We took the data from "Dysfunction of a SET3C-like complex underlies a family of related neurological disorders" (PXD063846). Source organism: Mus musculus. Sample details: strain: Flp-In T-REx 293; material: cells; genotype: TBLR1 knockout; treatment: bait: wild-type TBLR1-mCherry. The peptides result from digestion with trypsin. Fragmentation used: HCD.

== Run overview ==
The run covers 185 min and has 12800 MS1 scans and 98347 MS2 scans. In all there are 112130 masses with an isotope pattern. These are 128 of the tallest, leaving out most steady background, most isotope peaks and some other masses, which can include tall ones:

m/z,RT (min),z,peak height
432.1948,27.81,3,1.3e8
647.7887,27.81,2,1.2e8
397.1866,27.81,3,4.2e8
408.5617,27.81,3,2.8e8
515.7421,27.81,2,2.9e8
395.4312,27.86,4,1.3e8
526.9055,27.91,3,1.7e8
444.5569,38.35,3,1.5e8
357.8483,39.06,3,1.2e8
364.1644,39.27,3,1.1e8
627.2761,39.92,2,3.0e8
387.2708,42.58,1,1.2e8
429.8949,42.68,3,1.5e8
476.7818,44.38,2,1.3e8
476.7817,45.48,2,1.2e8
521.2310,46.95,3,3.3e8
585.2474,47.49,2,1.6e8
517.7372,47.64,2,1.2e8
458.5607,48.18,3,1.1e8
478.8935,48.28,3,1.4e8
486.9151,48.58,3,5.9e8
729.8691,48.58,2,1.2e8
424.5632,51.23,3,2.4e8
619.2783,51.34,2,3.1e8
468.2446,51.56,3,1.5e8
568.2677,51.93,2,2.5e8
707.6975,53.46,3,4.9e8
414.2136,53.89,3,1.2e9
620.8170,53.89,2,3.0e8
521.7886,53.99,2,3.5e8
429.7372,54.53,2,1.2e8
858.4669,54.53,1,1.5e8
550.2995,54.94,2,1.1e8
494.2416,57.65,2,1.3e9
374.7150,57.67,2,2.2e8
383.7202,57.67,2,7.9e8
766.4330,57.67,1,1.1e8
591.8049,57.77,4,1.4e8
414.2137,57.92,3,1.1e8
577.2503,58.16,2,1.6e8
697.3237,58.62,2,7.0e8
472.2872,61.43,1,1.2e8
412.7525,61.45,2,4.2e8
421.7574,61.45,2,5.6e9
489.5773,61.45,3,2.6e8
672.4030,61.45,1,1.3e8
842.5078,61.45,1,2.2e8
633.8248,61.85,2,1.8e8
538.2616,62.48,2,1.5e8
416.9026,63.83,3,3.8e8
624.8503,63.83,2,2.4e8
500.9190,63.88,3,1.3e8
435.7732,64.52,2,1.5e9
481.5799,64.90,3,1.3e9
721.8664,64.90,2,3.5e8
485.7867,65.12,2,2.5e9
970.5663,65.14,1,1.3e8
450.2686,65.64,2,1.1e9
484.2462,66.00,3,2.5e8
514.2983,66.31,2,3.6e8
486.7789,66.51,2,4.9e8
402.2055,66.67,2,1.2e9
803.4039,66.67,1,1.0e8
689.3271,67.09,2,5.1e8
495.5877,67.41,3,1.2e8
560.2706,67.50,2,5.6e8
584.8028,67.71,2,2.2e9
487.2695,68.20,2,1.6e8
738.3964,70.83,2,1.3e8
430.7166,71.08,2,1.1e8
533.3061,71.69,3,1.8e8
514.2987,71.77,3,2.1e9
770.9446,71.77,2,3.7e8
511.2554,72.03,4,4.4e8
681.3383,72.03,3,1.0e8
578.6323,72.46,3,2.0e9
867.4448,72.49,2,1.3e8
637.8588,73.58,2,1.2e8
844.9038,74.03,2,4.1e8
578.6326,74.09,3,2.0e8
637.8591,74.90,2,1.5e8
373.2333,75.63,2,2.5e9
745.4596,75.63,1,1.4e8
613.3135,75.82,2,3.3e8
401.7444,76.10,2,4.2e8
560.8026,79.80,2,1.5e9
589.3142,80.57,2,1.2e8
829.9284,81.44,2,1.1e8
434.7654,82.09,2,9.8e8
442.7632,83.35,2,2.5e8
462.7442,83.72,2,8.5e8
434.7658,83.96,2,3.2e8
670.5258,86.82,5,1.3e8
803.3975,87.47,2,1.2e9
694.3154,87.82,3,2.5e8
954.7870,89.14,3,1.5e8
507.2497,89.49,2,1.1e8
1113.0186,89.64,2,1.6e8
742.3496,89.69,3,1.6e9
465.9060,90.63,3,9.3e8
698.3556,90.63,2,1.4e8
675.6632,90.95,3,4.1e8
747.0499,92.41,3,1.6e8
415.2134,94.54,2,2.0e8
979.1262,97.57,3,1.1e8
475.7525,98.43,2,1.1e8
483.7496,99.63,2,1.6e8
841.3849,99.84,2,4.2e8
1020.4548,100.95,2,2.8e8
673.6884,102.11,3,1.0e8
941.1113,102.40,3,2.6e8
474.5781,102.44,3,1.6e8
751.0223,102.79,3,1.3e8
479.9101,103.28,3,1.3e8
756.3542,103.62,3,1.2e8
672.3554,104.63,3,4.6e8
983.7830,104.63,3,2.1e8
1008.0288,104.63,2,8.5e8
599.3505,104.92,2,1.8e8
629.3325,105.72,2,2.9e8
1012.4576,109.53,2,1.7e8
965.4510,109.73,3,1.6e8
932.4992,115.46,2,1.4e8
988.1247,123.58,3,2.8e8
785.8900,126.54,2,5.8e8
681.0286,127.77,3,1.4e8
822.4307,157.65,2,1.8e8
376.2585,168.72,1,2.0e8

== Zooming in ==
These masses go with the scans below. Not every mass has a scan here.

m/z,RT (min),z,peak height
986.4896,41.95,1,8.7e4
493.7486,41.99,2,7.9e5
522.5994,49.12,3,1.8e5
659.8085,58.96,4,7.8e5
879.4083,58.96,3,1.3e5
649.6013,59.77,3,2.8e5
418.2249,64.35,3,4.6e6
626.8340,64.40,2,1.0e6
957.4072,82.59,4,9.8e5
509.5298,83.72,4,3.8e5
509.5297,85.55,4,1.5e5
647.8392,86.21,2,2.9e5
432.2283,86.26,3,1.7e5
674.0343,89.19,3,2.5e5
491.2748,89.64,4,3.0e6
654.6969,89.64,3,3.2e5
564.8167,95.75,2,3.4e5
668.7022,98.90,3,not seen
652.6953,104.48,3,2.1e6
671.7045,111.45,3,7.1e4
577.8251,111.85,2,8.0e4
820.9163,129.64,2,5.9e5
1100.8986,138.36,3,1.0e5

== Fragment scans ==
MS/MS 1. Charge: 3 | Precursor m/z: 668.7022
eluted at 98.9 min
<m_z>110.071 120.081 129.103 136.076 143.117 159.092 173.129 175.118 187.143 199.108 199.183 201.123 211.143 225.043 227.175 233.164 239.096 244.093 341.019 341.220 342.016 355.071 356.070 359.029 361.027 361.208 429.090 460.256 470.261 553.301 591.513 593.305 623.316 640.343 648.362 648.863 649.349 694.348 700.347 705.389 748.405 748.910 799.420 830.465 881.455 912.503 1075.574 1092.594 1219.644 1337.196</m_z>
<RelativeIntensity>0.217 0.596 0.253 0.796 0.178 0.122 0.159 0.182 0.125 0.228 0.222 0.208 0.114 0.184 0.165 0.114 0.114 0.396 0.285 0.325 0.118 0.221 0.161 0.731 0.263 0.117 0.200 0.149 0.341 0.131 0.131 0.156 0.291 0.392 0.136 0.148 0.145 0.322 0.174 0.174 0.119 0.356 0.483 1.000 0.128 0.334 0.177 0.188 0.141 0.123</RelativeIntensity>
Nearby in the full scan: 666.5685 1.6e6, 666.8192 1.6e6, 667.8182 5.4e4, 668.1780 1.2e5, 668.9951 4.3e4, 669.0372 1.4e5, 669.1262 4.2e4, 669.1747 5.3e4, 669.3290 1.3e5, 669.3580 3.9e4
Identified fragments: no ion series assigned
Candidate sequences: unknown

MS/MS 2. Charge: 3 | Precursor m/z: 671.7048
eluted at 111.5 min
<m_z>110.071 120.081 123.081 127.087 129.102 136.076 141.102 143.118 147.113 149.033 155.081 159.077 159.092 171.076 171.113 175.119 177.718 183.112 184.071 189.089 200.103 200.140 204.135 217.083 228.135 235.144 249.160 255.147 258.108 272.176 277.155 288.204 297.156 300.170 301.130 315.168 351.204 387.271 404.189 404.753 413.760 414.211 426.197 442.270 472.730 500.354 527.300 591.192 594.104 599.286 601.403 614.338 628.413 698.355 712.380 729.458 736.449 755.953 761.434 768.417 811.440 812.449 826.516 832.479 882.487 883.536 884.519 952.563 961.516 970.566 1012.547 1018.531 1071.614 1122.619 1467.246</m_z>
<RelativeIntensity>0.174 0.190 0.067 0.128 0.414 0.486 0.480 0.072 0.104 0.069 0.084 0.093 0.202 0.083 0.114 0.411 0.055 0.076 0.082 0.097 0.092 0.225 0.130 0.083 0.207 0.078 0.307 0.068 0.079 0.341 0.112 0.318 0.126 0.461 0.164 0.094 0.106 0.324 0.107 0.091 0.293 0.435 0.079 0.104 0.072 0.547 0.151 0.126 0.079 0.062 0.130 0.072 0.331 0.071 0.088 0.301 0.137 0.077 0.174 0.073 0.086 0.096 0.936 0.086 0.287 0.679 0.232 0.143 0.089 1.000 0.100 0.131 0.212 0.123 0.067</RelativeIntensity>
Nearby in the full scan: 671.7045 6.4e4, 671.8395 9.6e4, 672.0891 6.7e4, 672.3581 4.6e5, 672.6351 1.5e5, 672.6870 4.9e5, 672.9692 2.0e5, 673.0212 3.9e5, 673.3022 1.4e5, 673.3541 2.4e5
Identified fragments: y1 at 175.119, y2 at 288.204, y3 at 387.271, y4 at 500.354, y5 at 601.403, y6 at 761.434, y7 at 832.479, y8 at 961.516, y9 at 1018.531, b1 at 171.113, b6 at 712.380, b7 at 811.440, b8 at 882.487, a1 at 143.118, int. GVA at 228.135, int. GEA at 258.108, int. SGVA at 315.168, H immonium at 110.071, F immonium at 120.081
Candidate sequences: {"(+57.02)-LIHFSGVALGEAC(+57.02)TIVLR": "likely, 80%", "LIH(+57.02)FSGVALGEAC(+57.02)TIVLR": "long shot, 5%"}

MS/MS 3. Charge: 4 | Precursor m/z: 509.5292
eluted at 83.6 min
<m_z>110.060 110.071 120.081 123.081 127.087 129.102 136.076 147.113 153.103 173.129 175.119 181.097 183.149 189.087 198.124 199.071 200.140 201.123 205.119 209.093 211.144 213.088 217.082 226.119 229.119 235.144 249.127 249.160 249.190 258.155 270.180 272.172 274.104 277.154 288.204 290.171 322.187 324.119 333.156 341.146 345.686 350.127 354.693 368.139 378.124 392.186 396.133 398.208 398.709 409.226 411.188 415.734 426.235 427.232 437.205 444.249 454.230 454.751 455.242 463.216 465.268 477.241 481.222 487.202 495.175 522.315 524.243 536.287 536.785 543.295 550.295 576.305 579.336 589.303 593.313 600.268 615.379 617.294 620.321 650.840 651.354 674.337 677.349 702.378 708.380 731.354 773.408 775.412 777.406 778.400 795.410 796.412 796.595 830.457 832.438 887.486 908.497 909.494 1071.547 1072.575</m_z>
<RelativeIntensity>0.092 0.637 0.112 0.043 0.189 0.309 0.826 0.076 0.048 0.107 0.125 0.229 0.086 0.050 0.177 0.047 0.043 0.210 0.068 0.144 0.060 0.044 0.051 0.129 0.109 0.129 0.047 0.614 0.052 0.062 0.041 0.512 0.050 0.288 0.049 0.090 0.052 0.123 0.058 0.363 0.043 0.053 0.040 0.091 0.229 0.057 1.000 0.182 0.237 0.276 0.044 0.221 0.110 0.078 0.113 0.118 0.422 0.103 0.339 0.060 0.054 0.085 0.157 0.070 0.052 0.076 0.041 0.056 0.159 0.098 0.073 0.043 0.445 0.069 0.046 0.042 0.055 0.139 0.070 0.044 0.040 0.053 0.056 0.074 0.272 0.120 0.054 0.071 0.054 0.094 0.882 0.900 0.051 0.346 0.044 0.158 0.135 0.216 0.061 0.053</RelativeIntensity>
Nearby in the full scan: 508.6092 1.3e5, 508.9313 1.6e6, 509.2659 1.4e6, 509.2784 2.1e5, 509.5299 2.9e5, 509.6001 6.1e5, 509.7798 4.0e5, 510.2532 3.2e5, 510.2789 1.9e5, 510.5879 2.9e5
Identified fragments: y1 at 147.113, y5 at 620.321, y7 at 830.457, y7^2 at 415.734, y8^2 at 465.268, b2 at 333.156, b4 at 543.295, b5 at 674.337, b6 at 731.354, b12^2 at 708.380, y1-H2O at 129.102, Y immonium at 136.076
Candidate sequences: {"(+57.02)-M(+15.99)KPLMGVIYVPLTDKEK": "long shot, 25%", "(+57.02)-MKPLM(+15.99)GVIYVPLTDKEK": "long shot, 5%", "M(+15.99)K(+57.02)PLMGVIYVPLTDKEK": "long shot, 5%"}

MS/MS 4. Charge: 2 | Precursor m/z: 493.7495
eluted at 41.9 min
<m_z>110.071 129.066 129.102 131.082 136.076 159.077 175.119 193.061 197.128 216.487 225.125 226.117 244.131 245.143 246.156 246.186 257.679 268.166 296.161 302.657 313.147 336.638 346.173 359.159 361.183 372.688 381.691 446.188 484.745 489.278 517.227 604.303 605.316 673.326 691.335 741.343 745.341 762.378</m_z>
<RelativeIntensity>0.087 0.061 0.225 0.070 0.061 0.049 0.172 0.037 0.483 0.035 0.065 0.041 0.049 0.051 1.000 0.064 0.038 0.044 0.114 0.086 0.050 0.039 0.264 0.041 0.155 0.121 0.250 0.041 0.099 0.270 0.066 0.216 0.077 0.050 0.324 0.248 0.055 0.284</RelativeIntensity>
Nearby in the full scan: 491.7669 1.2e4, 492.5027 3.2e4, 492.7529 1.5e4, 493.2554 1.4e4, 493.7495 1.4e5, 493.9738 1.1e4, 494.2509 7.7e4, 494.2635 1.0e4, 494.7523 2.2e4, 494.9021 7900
Identified fragments: y1 at 175.119, y2 at 246.156, y3 at 361.183, y4 at 489.278, y4^2 at 245.143, y5 at 604.303, y5^2 at 302.657, y6 at 691.335, y6^2 at 346.173, y7 at 762.378, y7^2 at 381.691, b2 at 225.125, b3 at 296.161, b7 at 741.343, y6-H2O at 673.326, y7-H2O^2 at 372.688, a2 at 197.128, a3 at 268.166, p-H2O^2 at 484.745, int. AS-CO at 131.082, int. AS at 159.077, int. DK at 244.131, int. DKD at 359.159, int. SDKD at 446.188
Candidate sequences: {"(-17.03)-QIASDKDAR": "near certain, 99%"}

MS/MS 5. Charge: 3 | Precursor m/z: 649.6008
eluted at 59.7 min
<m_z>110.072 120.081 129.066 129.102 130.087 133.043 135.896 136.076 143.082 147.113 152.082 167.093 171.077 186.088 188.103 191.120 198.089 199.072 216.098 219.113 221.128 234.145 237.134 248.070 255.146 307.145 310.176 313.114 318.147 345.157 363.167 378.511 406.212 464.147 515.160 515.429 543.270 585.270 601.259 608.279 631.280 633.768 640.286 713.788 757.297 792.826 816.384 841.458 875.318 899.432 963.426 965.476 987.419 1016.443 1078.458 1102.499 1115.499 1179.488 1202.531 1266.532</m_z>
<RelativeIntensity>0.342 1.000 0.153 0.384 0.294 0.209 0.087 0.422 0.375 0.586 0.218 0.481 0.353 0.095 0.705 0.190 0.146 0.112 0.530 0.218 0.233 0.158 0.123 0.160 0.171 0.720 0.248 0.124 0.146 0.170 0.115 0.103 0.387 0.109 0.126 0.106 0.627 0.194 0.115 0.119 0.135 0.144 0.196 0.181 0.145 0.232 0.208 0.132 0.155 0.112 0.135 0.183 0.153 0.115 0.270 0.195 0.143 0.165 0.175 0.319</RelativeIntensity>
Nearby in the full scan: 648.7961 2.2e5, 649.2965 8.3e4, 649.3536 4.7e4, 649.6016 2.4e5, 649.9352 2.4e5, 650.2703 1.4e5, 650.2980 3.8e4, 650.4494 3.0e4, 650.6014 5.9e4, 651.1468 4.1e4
Identified fragments: y1 at 147.113, y2 at 307.145, y3 at 406.212, y4 at 543.270, y6 at 816.384, y7 at 963.426, y8 at 1078.458, y9 at 1179.488, y10 at 1266.532, y10^2 at 633.768, y11^2 at 713.788, y12^2 at 757.297, y13^2 at 792.826, b2 at 216.098, b3 at 363.167, y1-H2O at 129.102, y1-NH3 at 130.087, y7-CH4SO at 899.432, y9-CH4SO at 1115.499, y10-CH4SO at 1202.531, b2-H2O at 198.089, b2-NH3 at 199.072, b3-H2O at 345.157, a2 at 188.103, int. FA-CO at 191.120, int. FA at 219.113, int. HV at 237.134, int. SC(+57.02) at 248.070, int. C(+57.02)STD at 464.147, H immonium at 110.072, F immonium at 120.081, C(cam) immonium at 133.043
Candidate sequences: {"NTFASC(+57.02)STDM(+15.99)C(+57.02)IHVC(+57.02)K": "near certain, 99%"}

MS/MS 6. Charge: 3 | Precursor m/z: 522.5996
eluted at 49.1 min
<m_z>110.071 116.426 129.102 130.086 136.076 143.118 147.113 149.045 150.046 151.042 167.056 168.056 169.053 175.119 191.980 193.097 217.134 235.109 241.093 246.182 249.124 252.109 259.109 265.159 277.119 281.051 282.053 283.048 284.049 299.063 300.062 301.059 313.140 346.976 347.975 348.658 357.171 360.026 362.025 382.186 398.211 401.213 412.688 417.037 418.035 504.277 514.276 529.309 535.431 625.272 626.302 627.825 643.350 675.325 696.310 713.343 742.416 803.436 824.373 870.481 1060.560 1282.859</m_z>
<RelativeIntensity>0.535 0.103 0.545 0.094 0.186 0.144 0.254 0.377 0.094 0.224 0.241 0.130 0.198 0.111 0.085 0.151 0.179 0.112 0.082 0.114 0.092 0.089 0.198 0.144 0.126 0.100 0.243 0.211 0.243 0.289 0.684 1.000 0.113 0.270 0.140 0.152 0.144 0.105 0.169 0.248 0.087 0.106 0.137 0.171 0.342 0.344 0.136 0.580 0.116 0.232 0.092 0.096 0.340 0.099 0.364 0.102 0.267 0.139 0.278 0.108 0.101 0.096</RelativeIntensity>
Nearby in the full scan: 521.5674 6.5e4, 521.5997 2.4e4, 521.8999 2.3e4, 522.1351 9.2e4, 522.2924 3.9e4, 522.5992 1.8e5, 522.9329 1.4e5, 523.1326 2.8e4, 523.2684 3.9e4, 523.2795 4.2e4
Identified fragments: y1 at 147.113, y4 at 529.309, y4^2 at 265.159, y5 at 643.350, y6 at 742.416, y7 at 870.481, b3 at 382.186, b5 at 625.272, b5^2 at 313.140, b6 at 696.310, b6^2 at 348.658, b7 at 824.373, b7^2 at 412.688, y1-H2O at 129.102, y1-NH3 at 130.086, a2 at 217.134, H immonium at 110.071
Candidate sequences: {"(+26.02)-AFHNEAQVNPERK": "very likely, 85%"}

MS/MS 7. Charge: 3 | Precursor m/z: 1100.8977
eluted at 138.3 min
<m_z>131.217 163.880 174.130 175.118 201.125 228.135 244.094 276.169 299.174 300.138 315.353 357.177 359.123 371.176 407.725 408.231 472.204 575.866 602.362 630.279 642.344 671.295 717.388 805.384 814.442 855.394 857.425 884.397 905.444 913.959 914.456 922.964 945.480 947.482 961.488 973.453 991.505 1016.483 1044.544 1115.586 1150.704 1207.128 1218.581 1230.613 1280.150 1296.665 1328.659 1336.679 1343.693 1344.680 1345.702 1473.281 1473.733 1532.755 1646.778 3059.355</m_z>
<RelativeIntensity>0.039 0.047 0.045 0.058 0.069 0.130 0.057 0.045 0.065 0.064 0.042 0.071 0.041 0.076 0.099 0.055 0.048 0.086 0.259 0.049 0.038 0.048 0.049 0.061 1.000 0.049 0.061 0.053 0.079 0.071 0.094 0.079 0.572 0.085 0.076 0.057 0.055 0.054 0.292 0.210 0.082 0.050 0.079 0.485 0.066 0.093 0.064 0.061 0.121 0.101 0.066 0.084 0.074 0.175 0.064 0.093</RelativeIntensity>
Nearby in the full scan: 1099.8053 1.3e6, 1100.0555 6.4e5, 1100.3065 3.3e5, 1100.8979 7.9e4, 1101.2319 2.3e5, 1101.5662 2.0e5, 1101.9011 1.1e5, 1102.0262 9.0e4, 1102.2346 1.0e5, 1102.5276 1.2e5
Identified fragments: y1 at 175.118, y2 at 276.169, y5 at 602.362, y6 at 717.388, y7 at 814.442, y7^2 at 407.725, y8 at 945.480, y9 at 1044.544, y10 at 1115.586, y11 at 1230.613, y12 at 1343.693, b2 at 228.135, b3 at 357.177, b4 at 472.204, b6 at 630.279, b11 at 1218.581, b17^2 at 922.964, b17-H2O^2 at 913.959, int. SL at 201.125, int. NE at 244.094, b17-H2O^2+i at 914.456
Candidate sequences: {"INEDGTLFDGRPIESLSLIDAVMPDVVQTR": "near certain, 99%"}

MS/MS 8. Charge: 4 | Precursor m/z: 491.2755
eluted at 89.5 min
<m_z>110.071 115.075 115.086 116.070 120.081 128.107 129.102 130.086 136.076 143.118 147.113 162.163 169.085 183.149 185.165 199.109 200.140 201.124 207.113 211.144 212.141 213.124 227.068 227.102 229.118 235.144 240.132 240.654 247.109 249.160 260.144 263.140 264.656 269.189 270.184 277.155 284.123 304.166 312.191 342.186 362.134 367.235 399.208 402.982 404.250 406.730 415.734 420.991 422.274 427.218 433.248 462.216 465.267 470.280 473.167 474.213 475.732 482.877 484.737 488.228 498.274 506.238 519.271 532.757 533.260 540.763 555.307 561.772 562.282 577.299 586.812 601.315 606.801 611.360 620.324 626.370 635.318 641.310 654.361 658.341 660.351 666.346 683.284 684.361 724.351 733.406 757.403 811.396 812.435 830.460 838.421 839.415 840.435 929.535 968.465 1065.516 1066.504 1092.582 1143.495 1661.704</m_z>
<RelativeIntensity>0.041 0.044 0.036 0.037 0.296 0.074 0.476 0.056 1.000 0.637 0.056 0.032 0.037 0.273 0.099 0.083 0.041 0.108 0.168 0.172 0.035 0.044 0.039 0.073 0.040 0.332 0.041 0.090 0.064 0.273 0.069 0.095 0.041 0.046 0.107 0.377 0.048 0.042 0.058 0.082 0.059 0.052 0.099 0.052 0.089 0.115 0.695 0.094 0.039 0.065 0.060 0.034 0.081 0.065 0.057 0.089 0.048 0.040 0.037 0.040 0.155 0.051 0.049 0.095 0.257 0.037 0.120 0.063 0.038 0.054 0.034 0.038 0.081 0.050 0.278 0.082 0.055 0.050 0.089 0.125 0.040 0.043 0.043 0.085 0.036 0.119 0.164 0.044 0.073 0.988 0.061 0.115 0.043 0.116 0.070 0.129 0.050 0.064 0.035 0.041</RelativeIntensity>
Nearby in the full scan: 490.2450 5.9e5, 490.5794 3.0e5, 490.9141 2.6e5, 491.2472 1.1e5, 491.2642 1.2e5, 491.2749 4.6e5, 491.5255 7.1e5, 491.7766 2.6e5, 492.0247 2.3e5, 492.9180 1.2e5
Identified fragments: y1 at 147.113, y3 at 404.250, y4 at 519.271, y5 at 620.324, y6 at 733.406, y7 at 830.460, y7^2 at 415.734, y8 at 929.535, y8^2 at 465.267, y9 at 1092.582, y13^3 at 498.274, b2 at 260.144, b4 at 470.280, b5 at 601.315, b6 at 658.341, b7 at 757.403, y1-H2O at 129.102, y1-NH3 at 130.086, y7-H2O^2 at 406.730, b6-NH3 at 641.310, int. PLT at 312.191, int. PLM at 342.186, int. PLMG at 399.208, int. PLTD at 427.218, int. PLMGVI at 611.360, Y immonium at 136.076
Candidate sequences: {"MKPLMGVIYVPLTDKEK": "near certain, 99%"}

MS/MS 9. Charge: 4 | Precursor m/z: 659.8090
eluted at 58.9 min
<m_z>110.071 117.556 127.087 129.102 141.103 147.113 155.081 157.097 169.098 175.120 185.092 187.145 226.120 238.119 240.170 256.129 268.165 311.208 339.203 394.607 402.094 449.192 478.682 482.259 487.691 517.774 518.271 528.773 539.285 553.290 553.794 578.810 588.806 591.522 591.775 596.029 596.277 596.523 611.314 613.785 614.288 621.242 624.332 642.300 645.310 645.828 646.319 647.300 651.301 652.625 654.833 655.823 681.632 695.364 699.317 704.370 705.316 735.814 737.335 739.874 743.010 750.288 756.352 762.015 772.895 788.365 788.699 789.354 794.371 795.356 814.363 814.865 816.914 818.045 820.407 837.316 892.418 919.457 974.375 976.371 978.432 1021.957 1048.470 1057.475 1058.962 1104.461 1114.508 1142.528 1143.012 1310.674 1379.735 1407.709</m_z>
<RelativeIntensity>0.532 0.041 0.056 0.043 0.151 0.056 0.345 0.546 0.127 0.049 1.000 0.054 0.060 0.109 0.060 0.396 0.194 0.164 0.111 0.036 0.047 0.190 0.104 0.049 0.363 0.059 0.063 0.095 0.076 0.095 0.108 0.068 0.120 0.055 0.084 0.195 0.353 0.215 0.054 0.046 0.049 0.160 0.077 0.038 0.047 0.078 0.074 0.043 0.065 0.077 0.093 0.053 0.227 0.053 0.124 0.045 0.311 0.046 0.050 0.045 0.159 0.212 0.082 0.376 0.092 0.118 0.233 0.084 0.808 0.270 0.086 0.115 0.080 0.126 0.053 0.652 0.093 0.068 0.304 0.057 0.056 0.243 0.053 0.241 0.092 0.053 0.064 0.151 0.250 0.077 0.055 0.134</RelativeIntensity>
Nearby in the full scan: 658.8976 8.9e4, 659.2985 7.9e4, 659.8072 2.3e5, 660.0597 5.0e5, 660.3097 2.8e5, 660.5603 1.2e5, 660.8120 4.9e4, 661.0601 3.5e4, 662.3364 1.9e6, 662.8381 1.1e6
Identified fragments: y1 at 175.120, y3 at 449.192, y5 at 621.242, y6 at 750.288, y7 at 837.316, y8 at 974.375, y8^2 at 487.691, y15^2 at 814.363, y16^2 at 892.418, y18^2 at 978.432, y18^3 at 652.625, y19^2 at 1021.957, y19^3 at 681.632, y20^2 at 1057.475, y20^3 at 705.316, y21^3 at 743.010, y22^2 at 1142.528, y22^3 at 762.015, y23^3 at 794.371, y23^4 at 596.029, y24^3 at 818.045, y24^4 at 613.785, b2 at 185.092, b3 at 256.129, b14^2 at 645.828, b15^2 at 695.364, y8-H2O^2 at 478.682, y20-H2O^2 at 1048.470, b3-H2O at 238.119, a2 at 157.097, int. PG-CO at 127.087, int. PA-CO at 141.103, int. PG at 155.081, int. PA at 169.098, int. APG at 226.120, int. PGL at 268.165, int. APGL at 339.203, H immonium at 110.071, y23^4+i at 596.277, y23^4+2i at 596.523, y15^2+i at 814.865
Candidate sequences: {"SPAPGLASGDRPPSVSSVHSEGDC(+57.02)NR": "near certain, 99%"}

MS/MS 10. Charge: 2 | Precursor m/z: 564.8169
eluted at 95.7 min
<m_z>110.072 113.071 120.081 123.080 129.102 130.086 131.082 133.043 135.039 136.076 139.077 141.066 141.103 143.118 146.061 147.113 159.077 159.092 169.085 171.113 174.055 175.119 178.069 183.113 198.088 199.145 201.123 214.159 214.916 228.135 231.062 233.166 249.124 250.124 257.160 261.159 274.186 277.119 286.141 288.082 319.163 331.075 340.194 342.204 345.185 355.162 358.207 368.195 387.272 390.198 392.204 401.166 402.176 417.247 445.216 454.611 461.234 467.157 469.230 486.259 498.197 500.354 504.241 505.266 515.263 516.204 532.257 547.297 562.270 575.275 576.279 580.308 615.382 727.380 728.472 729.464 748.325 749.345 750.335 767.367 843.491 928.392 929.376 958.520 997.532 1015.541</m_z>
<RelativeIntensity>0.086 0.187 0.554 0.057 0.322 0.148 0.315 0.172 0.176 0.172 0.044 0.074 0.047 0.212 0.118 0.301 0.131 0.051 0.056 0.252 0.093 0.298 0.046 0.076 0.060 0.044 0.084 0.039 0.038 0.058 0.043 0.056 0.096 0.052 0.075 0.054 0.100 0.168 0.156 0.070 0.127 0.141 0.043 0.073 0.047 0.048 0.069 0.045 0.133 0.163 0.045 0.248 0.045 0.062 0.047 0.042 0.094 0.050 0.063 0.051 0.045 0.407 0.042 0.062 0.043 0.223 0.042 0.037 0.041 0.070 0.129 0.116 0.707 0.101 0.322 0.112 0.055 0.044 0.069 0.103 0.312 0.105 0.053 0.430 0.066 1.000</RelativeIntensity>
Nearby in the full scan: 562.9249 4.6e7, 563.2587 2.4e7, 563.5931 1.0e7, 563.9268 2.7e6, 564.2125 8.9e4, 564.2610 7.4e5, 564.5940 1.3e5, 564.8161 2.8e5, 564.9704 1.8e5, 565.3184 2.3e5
Identified fragments: y1 at 175.119, y2 at 274.186, y3 at 387.272, y4 at 500.354, y5 at 615.382, y6 at 728.472, y7 at 843.491, y8 at 958.520, y9 at 1015.541, b2 at 171.113, b3 at 286.141, b4 at 401.166, y2-NH3 at 257.160, y9-H2O at 997.532, a2 at 143.118, int. DD at 231.062, int. GDD at 288.082, int. IDL at 342.204
Candidate sequences: {"LGDDIDLIVR": "near certain, 99%"}

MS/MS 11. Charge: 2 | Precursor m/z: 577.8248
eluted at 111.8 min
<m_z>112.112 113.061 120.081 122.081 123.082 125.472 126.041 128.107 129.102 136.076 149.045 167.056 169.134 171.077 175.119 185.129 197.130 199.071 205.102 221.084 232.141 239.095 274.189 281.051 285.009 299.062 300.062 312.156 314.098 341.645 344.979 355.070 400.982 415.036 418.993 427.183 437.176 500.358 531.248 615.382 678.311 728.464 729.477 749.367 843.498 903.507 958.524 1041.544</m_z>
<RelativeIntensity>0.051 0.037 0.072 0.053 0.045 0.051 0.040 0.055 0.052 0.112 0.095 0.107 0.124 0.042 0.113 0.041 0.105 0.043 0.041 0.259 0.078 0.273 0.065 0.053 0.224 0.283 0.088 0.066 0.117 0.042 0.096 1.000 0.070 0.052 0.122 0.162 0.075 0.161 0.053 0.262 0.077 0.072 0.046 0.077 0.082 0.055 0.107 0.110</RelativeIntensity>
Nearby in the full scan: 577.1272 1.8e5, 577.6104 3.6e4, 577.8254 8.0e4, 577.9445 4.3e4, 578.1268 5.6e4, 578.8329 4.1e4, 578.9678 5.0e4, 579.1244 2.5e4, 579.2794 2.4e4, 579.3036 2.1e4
Relative to scan 10, this peptide measures about 26.02 Da heavier. Shared peaks include scan 10's y1, y2, y4, y5, y6, y7 and y8. Moved by the same mass: scan 10's b2 to 197.130, b3 to 312.156, b4 to 427.183.
Identified fragments: y1 at 175.119, y2 at 274.189, y4 at 500.358, y5 at 615.382, y6 at 728.464, y7 at 843.498, y8 at 958.524, b2 at 197.130, b3 at 312.156, b4 at 427.183, a1 at 112.112, a2 at 169.134
Candidate sequences: {"(+26.02)-LGDDIDLIVR": "very likely, 85%"}

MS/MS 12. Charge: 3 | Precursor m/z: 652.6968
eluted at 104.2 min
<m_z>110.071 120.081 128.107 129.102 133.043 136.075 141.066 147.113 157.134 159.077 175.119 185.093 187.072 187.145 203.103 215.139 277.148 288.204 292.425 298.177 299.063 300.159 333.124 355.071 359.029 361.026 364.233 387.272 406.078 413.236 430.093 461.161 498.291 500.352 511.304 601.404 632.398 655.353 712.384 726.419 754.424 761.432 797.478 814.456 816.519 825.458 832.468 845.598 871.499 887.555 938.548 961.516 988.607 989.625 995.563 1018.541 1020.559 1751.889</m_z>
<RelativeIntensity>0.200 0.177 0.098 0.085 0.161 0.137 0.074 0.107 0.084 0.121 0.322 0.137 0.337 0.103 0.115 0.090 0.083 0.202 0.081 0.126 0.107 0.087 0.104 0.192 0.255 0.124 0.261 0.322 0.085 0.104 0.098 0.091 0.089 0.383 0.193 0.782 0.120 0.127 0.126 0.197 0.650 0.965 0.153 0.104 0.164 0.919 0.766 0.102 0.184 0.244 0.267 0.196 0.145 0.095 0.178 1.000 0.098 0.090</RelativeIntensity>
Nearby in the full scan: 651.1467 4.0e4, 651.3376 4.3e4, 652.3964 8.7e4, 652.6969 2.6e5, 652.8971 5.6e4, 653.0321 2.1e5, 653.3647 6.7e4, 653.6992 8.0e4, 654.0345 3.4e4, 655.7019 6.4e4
Identified fragments: y1 at 175.119, y2 at 288.204, y3 at 387.272, y4 at 500.352, y5 at 601.404, y6 at 761.432, y7 at 832.468, y8 at 961.516, y9 at 1018.541, b3 at 364.233, b4 at 511.304, b6 at 655.353, b7 at 754.424, b8 at 825.458, b8^2 at 413.236, b9 at 938.548, b10 at 995.563, b10^2 at 498.291, y7-H2O at 814.456, int. GE-CO at 159.077, int. GE at 187.072, int. TI-CO at 187.145, int. TI at 215.139, int. AC(+57.02)T at 333.124, H immonium at 110.071, F immonium at 120.081, C(cam) immonium at 133.043
Candidate sequences: {"LIHFSGVALGEAC(+57.02)TIVLR": "near certain, 99%"}

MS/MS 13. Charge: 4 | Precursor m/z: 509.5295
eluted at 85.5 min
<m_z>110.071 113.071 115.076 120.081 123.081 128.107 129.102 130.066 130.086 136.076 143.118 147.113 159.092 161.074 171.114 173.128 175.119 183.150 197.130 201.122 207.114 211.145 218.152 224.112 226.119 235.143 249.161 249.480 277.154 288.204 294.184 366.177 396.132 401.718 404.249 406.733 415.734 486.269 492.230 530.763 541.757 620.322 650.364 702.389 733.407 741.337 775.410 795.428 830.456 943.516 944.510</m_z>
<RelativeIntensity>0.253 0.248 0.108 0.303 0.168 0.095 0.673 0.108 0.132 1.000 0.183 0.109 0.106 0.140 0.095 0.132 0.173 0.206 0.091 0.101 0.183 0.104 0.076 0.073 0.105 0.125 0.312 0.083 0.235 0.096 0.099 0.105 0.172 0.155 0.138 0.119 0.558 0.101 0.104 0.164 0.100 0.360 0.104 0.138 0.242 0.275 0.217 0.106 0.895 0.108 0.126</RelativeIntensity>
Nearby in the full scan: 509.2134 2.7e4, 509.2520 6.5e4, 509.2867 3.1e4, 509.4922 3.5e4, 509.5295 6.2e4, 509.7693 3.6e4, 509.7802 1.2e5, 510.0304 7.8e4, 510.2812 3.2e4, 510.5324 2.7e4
Identified fragments: y1 at 147.113, y3 at 404.249, y5 at 620.322, y6 at 733.407, y7 at 830.456, y7^2 at 415.734, y13^2 at 775.410, b4 at 486.269, b6^2 at 366.177, b8 at 943.516, y1-H2O at 129.102, y1-NH3 at 130.086, y2-NH3^2 at 130.066, y7-H2O^2 at 406.733, int. PL-CO at 183.150, int. PL at 211.145, int. IY-CO at 249.161, int. IY at 277.154, Y immonium at 136.076
Candidate sequences: {"M(+15.99)KPLM(+57.02)GVIYVPLTDKEK": "toss-up, 40%", "(+57.02)-M(+15.99)KPLMGVIYVPLTDKEK": "long shot, 30%"}

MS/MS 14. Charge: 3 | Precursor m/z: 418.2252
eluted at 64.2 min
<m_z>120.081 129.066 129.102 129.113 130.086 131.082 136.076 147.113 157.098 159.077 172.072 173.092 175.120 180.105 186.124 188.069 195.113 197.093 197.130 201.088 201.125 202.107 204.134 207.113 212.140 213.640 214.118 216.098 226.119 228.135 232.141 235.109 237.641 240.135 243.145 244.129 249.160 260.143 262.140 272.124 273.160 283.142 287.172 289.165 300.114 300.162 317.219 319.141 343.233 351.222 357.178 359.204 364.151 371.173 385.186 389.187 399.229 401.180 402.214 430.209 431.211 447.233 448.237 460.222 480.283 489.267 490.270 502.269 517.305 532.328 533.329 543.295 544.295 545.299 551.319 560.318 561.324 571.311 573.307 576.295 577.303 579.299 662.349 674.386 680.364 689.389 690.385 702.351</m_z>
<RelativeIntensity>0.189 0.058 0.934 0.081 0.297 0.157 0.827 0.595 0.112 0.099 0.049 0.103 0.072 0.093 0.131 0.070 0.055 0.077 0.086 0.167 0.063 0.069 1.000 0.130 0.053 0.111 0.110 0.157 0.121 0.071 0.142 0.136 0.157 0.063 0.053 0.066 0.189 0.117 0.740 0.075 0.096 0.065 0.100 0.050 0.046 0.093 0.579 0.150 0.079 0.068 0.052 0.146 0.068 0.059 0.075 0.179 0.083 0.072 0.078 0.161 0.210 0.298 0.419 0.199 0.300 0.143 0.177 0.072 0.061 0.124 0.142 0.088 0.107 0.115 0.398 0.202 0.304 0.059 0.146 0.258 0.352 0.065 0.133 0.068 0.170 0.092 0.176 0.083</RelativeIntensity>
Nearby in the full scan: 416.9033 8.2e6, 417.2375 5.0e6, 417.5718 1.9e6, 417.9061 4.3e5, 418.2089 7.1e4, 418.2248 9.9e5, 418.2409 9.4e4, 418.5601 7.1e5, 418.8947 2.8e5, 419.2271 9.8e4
Identified fragments: y1 at 147.113, y2 at 204.134, y3 at 317.219, y4 at 480.283, y5 at 551.319, y6 at 680.364, b2 at 260.143, b3 at 389.187, b4 at 502.269, b5 at 573.307, b6 at 702.351, y1-H2O at 129.102, y1-NH3 at 130.086, y2-H2O at 186.124, y6-H2O at 662.349, b3-H2O at 371.173, int. AEA at 272.124, int. EAY at 364.151, Y immonium at 136.076
Candidate sequences: {"MKEIAEAYLGK": "near certain, 99%"}

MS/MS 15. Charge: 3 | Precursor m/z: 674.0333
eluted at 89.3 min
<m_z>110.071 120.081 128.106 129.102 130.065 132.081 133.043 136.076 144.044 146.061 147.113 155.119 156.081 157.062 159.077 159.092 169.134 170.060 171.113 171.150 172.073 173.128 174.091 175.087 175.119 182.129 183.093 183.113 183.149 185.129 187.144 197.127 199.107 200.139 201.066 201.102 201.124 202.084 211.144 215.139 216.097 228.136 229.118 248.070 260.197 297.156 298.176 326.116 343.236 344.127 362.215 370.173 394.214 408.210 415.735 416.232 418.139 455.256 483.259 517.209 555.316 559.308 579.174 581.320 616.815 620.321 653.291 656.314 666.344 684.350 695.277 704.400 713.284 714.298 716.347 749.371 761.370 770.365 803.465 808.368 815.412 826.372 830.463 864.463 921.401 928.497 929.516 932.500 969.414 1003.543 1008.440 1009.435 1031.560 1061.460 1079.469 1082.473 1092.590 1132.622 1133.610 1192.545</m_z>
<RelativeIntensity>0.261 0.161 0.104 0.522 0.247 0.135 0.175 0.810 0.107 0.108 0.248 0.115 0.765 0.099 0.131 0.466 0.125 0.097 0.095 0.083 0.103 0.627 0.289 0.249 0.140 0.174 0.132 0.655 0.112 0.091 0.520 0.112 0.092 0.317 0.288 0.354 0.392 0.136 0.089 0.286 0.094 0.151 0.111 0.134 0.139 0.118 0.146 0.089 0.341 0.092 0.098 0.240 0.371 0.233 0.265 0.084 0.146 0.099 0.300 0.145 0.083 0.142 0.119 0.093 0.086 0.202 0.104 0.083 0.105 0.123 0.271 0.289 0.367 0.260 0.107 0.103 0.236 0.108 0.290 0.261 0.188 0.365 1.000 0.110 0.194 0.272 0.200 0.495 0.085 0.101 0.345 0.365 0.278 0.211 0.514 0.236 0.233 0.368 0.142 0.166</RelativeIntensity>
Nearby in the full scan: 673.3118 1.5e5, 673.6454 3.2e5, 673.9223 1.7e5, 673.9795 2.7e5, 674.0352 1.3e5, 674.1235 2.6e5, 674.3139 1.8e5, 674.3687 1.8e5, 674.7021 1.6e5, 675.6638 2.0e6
Against scan 8, this peptide measures about 58.01 Da heavier. The peaks in common include that scan's y1, y5, y7, y7^2, y8 and y9. Moved by the same mass: that scan's b6 to 716.347, b7 to 815.412.
Identified fragments: y1 at 147.113, y5 at 620.321, y7 at 830.463, y7^2 at 415.735, y8 at 929.516, y9 at 1092.590, b6 at 716.347, b7 at 815.412, b7^2 at 408.210, b8 at 928.497, y1-H2O at 129.102, y2-NH3^2 at 130.065, b15-NH3^2 at 864.463, a1 at 146.061, Y immonium at 136.076
Candidate sequences: {"(+42.01)-MKPLM(+15.99)GVIYVPLTDKEK": "likely, 65%", "(+42.01)-M(+15.99)KPLMGVIYVPLTDKEK": "long shot, 10%"}

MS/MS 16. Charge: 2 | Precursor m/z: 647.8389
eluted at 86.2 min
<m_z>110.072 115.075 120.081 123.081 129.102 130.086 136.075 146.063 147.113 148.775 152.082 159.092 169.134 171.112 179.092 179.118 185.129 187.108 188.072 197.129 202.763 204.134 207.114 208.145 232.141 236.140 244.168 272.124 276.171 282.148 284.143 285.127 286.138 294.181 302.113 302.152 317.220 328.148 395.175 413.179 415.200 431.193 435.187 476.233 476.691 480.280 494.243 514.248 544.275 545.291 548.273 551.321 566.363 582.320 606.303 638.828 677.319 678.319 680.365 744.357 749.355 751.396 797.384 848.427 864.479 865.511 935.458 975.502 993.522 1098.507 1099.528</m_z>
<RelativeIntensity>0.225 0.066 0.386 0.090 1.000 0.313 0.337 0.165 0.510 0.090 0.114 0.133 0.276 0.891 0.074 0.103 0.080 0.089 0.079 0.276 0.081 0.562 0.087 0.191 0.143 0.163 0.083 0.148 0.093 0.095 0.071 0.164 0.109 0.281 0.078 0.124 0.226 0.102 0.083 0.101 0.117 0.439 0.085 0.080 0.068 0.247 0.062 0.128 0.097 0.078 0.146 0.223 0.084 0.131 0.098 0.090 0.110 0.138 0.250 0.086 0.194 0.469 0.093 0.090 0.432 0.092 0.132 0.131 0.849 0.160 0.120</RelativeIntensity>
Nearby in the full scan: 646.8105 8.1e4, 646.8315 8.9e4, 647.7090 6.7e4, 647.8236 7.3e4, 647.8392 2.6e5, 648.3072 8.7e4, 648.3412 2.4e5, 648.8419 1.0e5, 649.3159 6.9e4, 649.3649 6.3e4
Compared with scan 14, the neutral mass is about 42.01 Da heavier. Shared peaks include that scan's y1, y2, y3, y4, y5 and y6. Shifted by that mass: that scan's b2 to 302.152, b3 to 431.193, b4 to 544.275, b6 to 744.357.
Identified fragments: y1 at 147.113, y2 at 204.134, y3 at 317.220, y4 at 480.280, y5 at 551.321, y6 at 680.365, y7 at 751.396, y8 at 864.479, y9 at 993.522, b2 at 302.152, b3 at 431.193, b4 at 544.275, b6 at 744.357, y1-H2O at 129.102, y1-NH3 at 130.086, y2-NH3 at 187.108, b2-H2O at 284.143, b2-NH3 at 285.127, b7-H2O at 797.384, a1 at 146.063, p-H2O^2 at 638.828, int. LG at 171.112, int. IA at 185.129, int. AEA at 272.124, int. AEAY at 435.187, Y immonium at 136.075
Candidate sequences: {"(+42.01)-MKEIAEAYLGK": "very likely, 85%"}

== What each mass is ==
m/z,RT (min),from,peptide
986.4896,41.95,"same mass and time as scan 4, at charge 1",(-17.03)-QIASDKDAR
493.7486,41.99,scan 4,(-17.03)-QIASDKDAR
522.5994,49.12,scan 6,(+26.02)-AFHNEAQVNPERK
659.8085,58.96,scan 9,SPAPGLASGDRPPSVSSVHSEGDC(+57.02)NR
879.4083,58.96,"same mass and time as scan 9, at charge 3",SPAPGLASGDRPPSVSSVHSEGDC(+57.02)NR
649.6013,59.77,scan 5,NTFASC(+57.02)STDM(+15.99)C(+57.02)IHVC(+57.02)K
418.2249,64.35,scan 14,MKEIAEAYLGK
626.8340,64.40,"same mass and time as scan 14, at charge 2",MKEIAEAYLGK
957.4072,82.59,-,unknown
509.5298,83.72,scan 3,(+57.02)-M(+15.99)KPLMGVIYVPLTDKEK (only a guess)
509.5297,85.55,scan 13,M(+15.99)KPLM(+57.02)GVIYVPLTDKEK (only a guess)
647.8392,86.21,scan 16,(+42.01)-MKEIAEAYLGK
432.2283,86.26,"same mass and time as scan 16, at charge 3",(+42.01)-MKEIAEAYLGK
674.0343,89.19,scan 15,(+42.01)-MKPLM(+15.99)GVIYVPLTDKEK (uncertain)
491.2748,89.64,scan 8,MKPLMGVIYVPLTDKEK
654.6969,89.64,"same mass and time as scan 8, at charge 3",MKPLMGVIYVPLTDKEK
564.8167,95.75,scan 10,LGDDIDLIVR
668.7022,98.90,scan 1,unknown
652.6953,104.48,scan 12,LIHFSGVALGEAC(+57.02)TIVLR
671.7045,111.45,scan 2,(+57.02)-LIHFSGVALGEAC(+57.02)TIVLR (site uncertain)
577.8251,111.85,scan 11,(+26.02)-LGDDIDLIVR
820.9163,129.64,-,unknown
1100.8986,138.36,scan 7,INEDGTLFDGRPIESLSLIDAVMPDVVQTR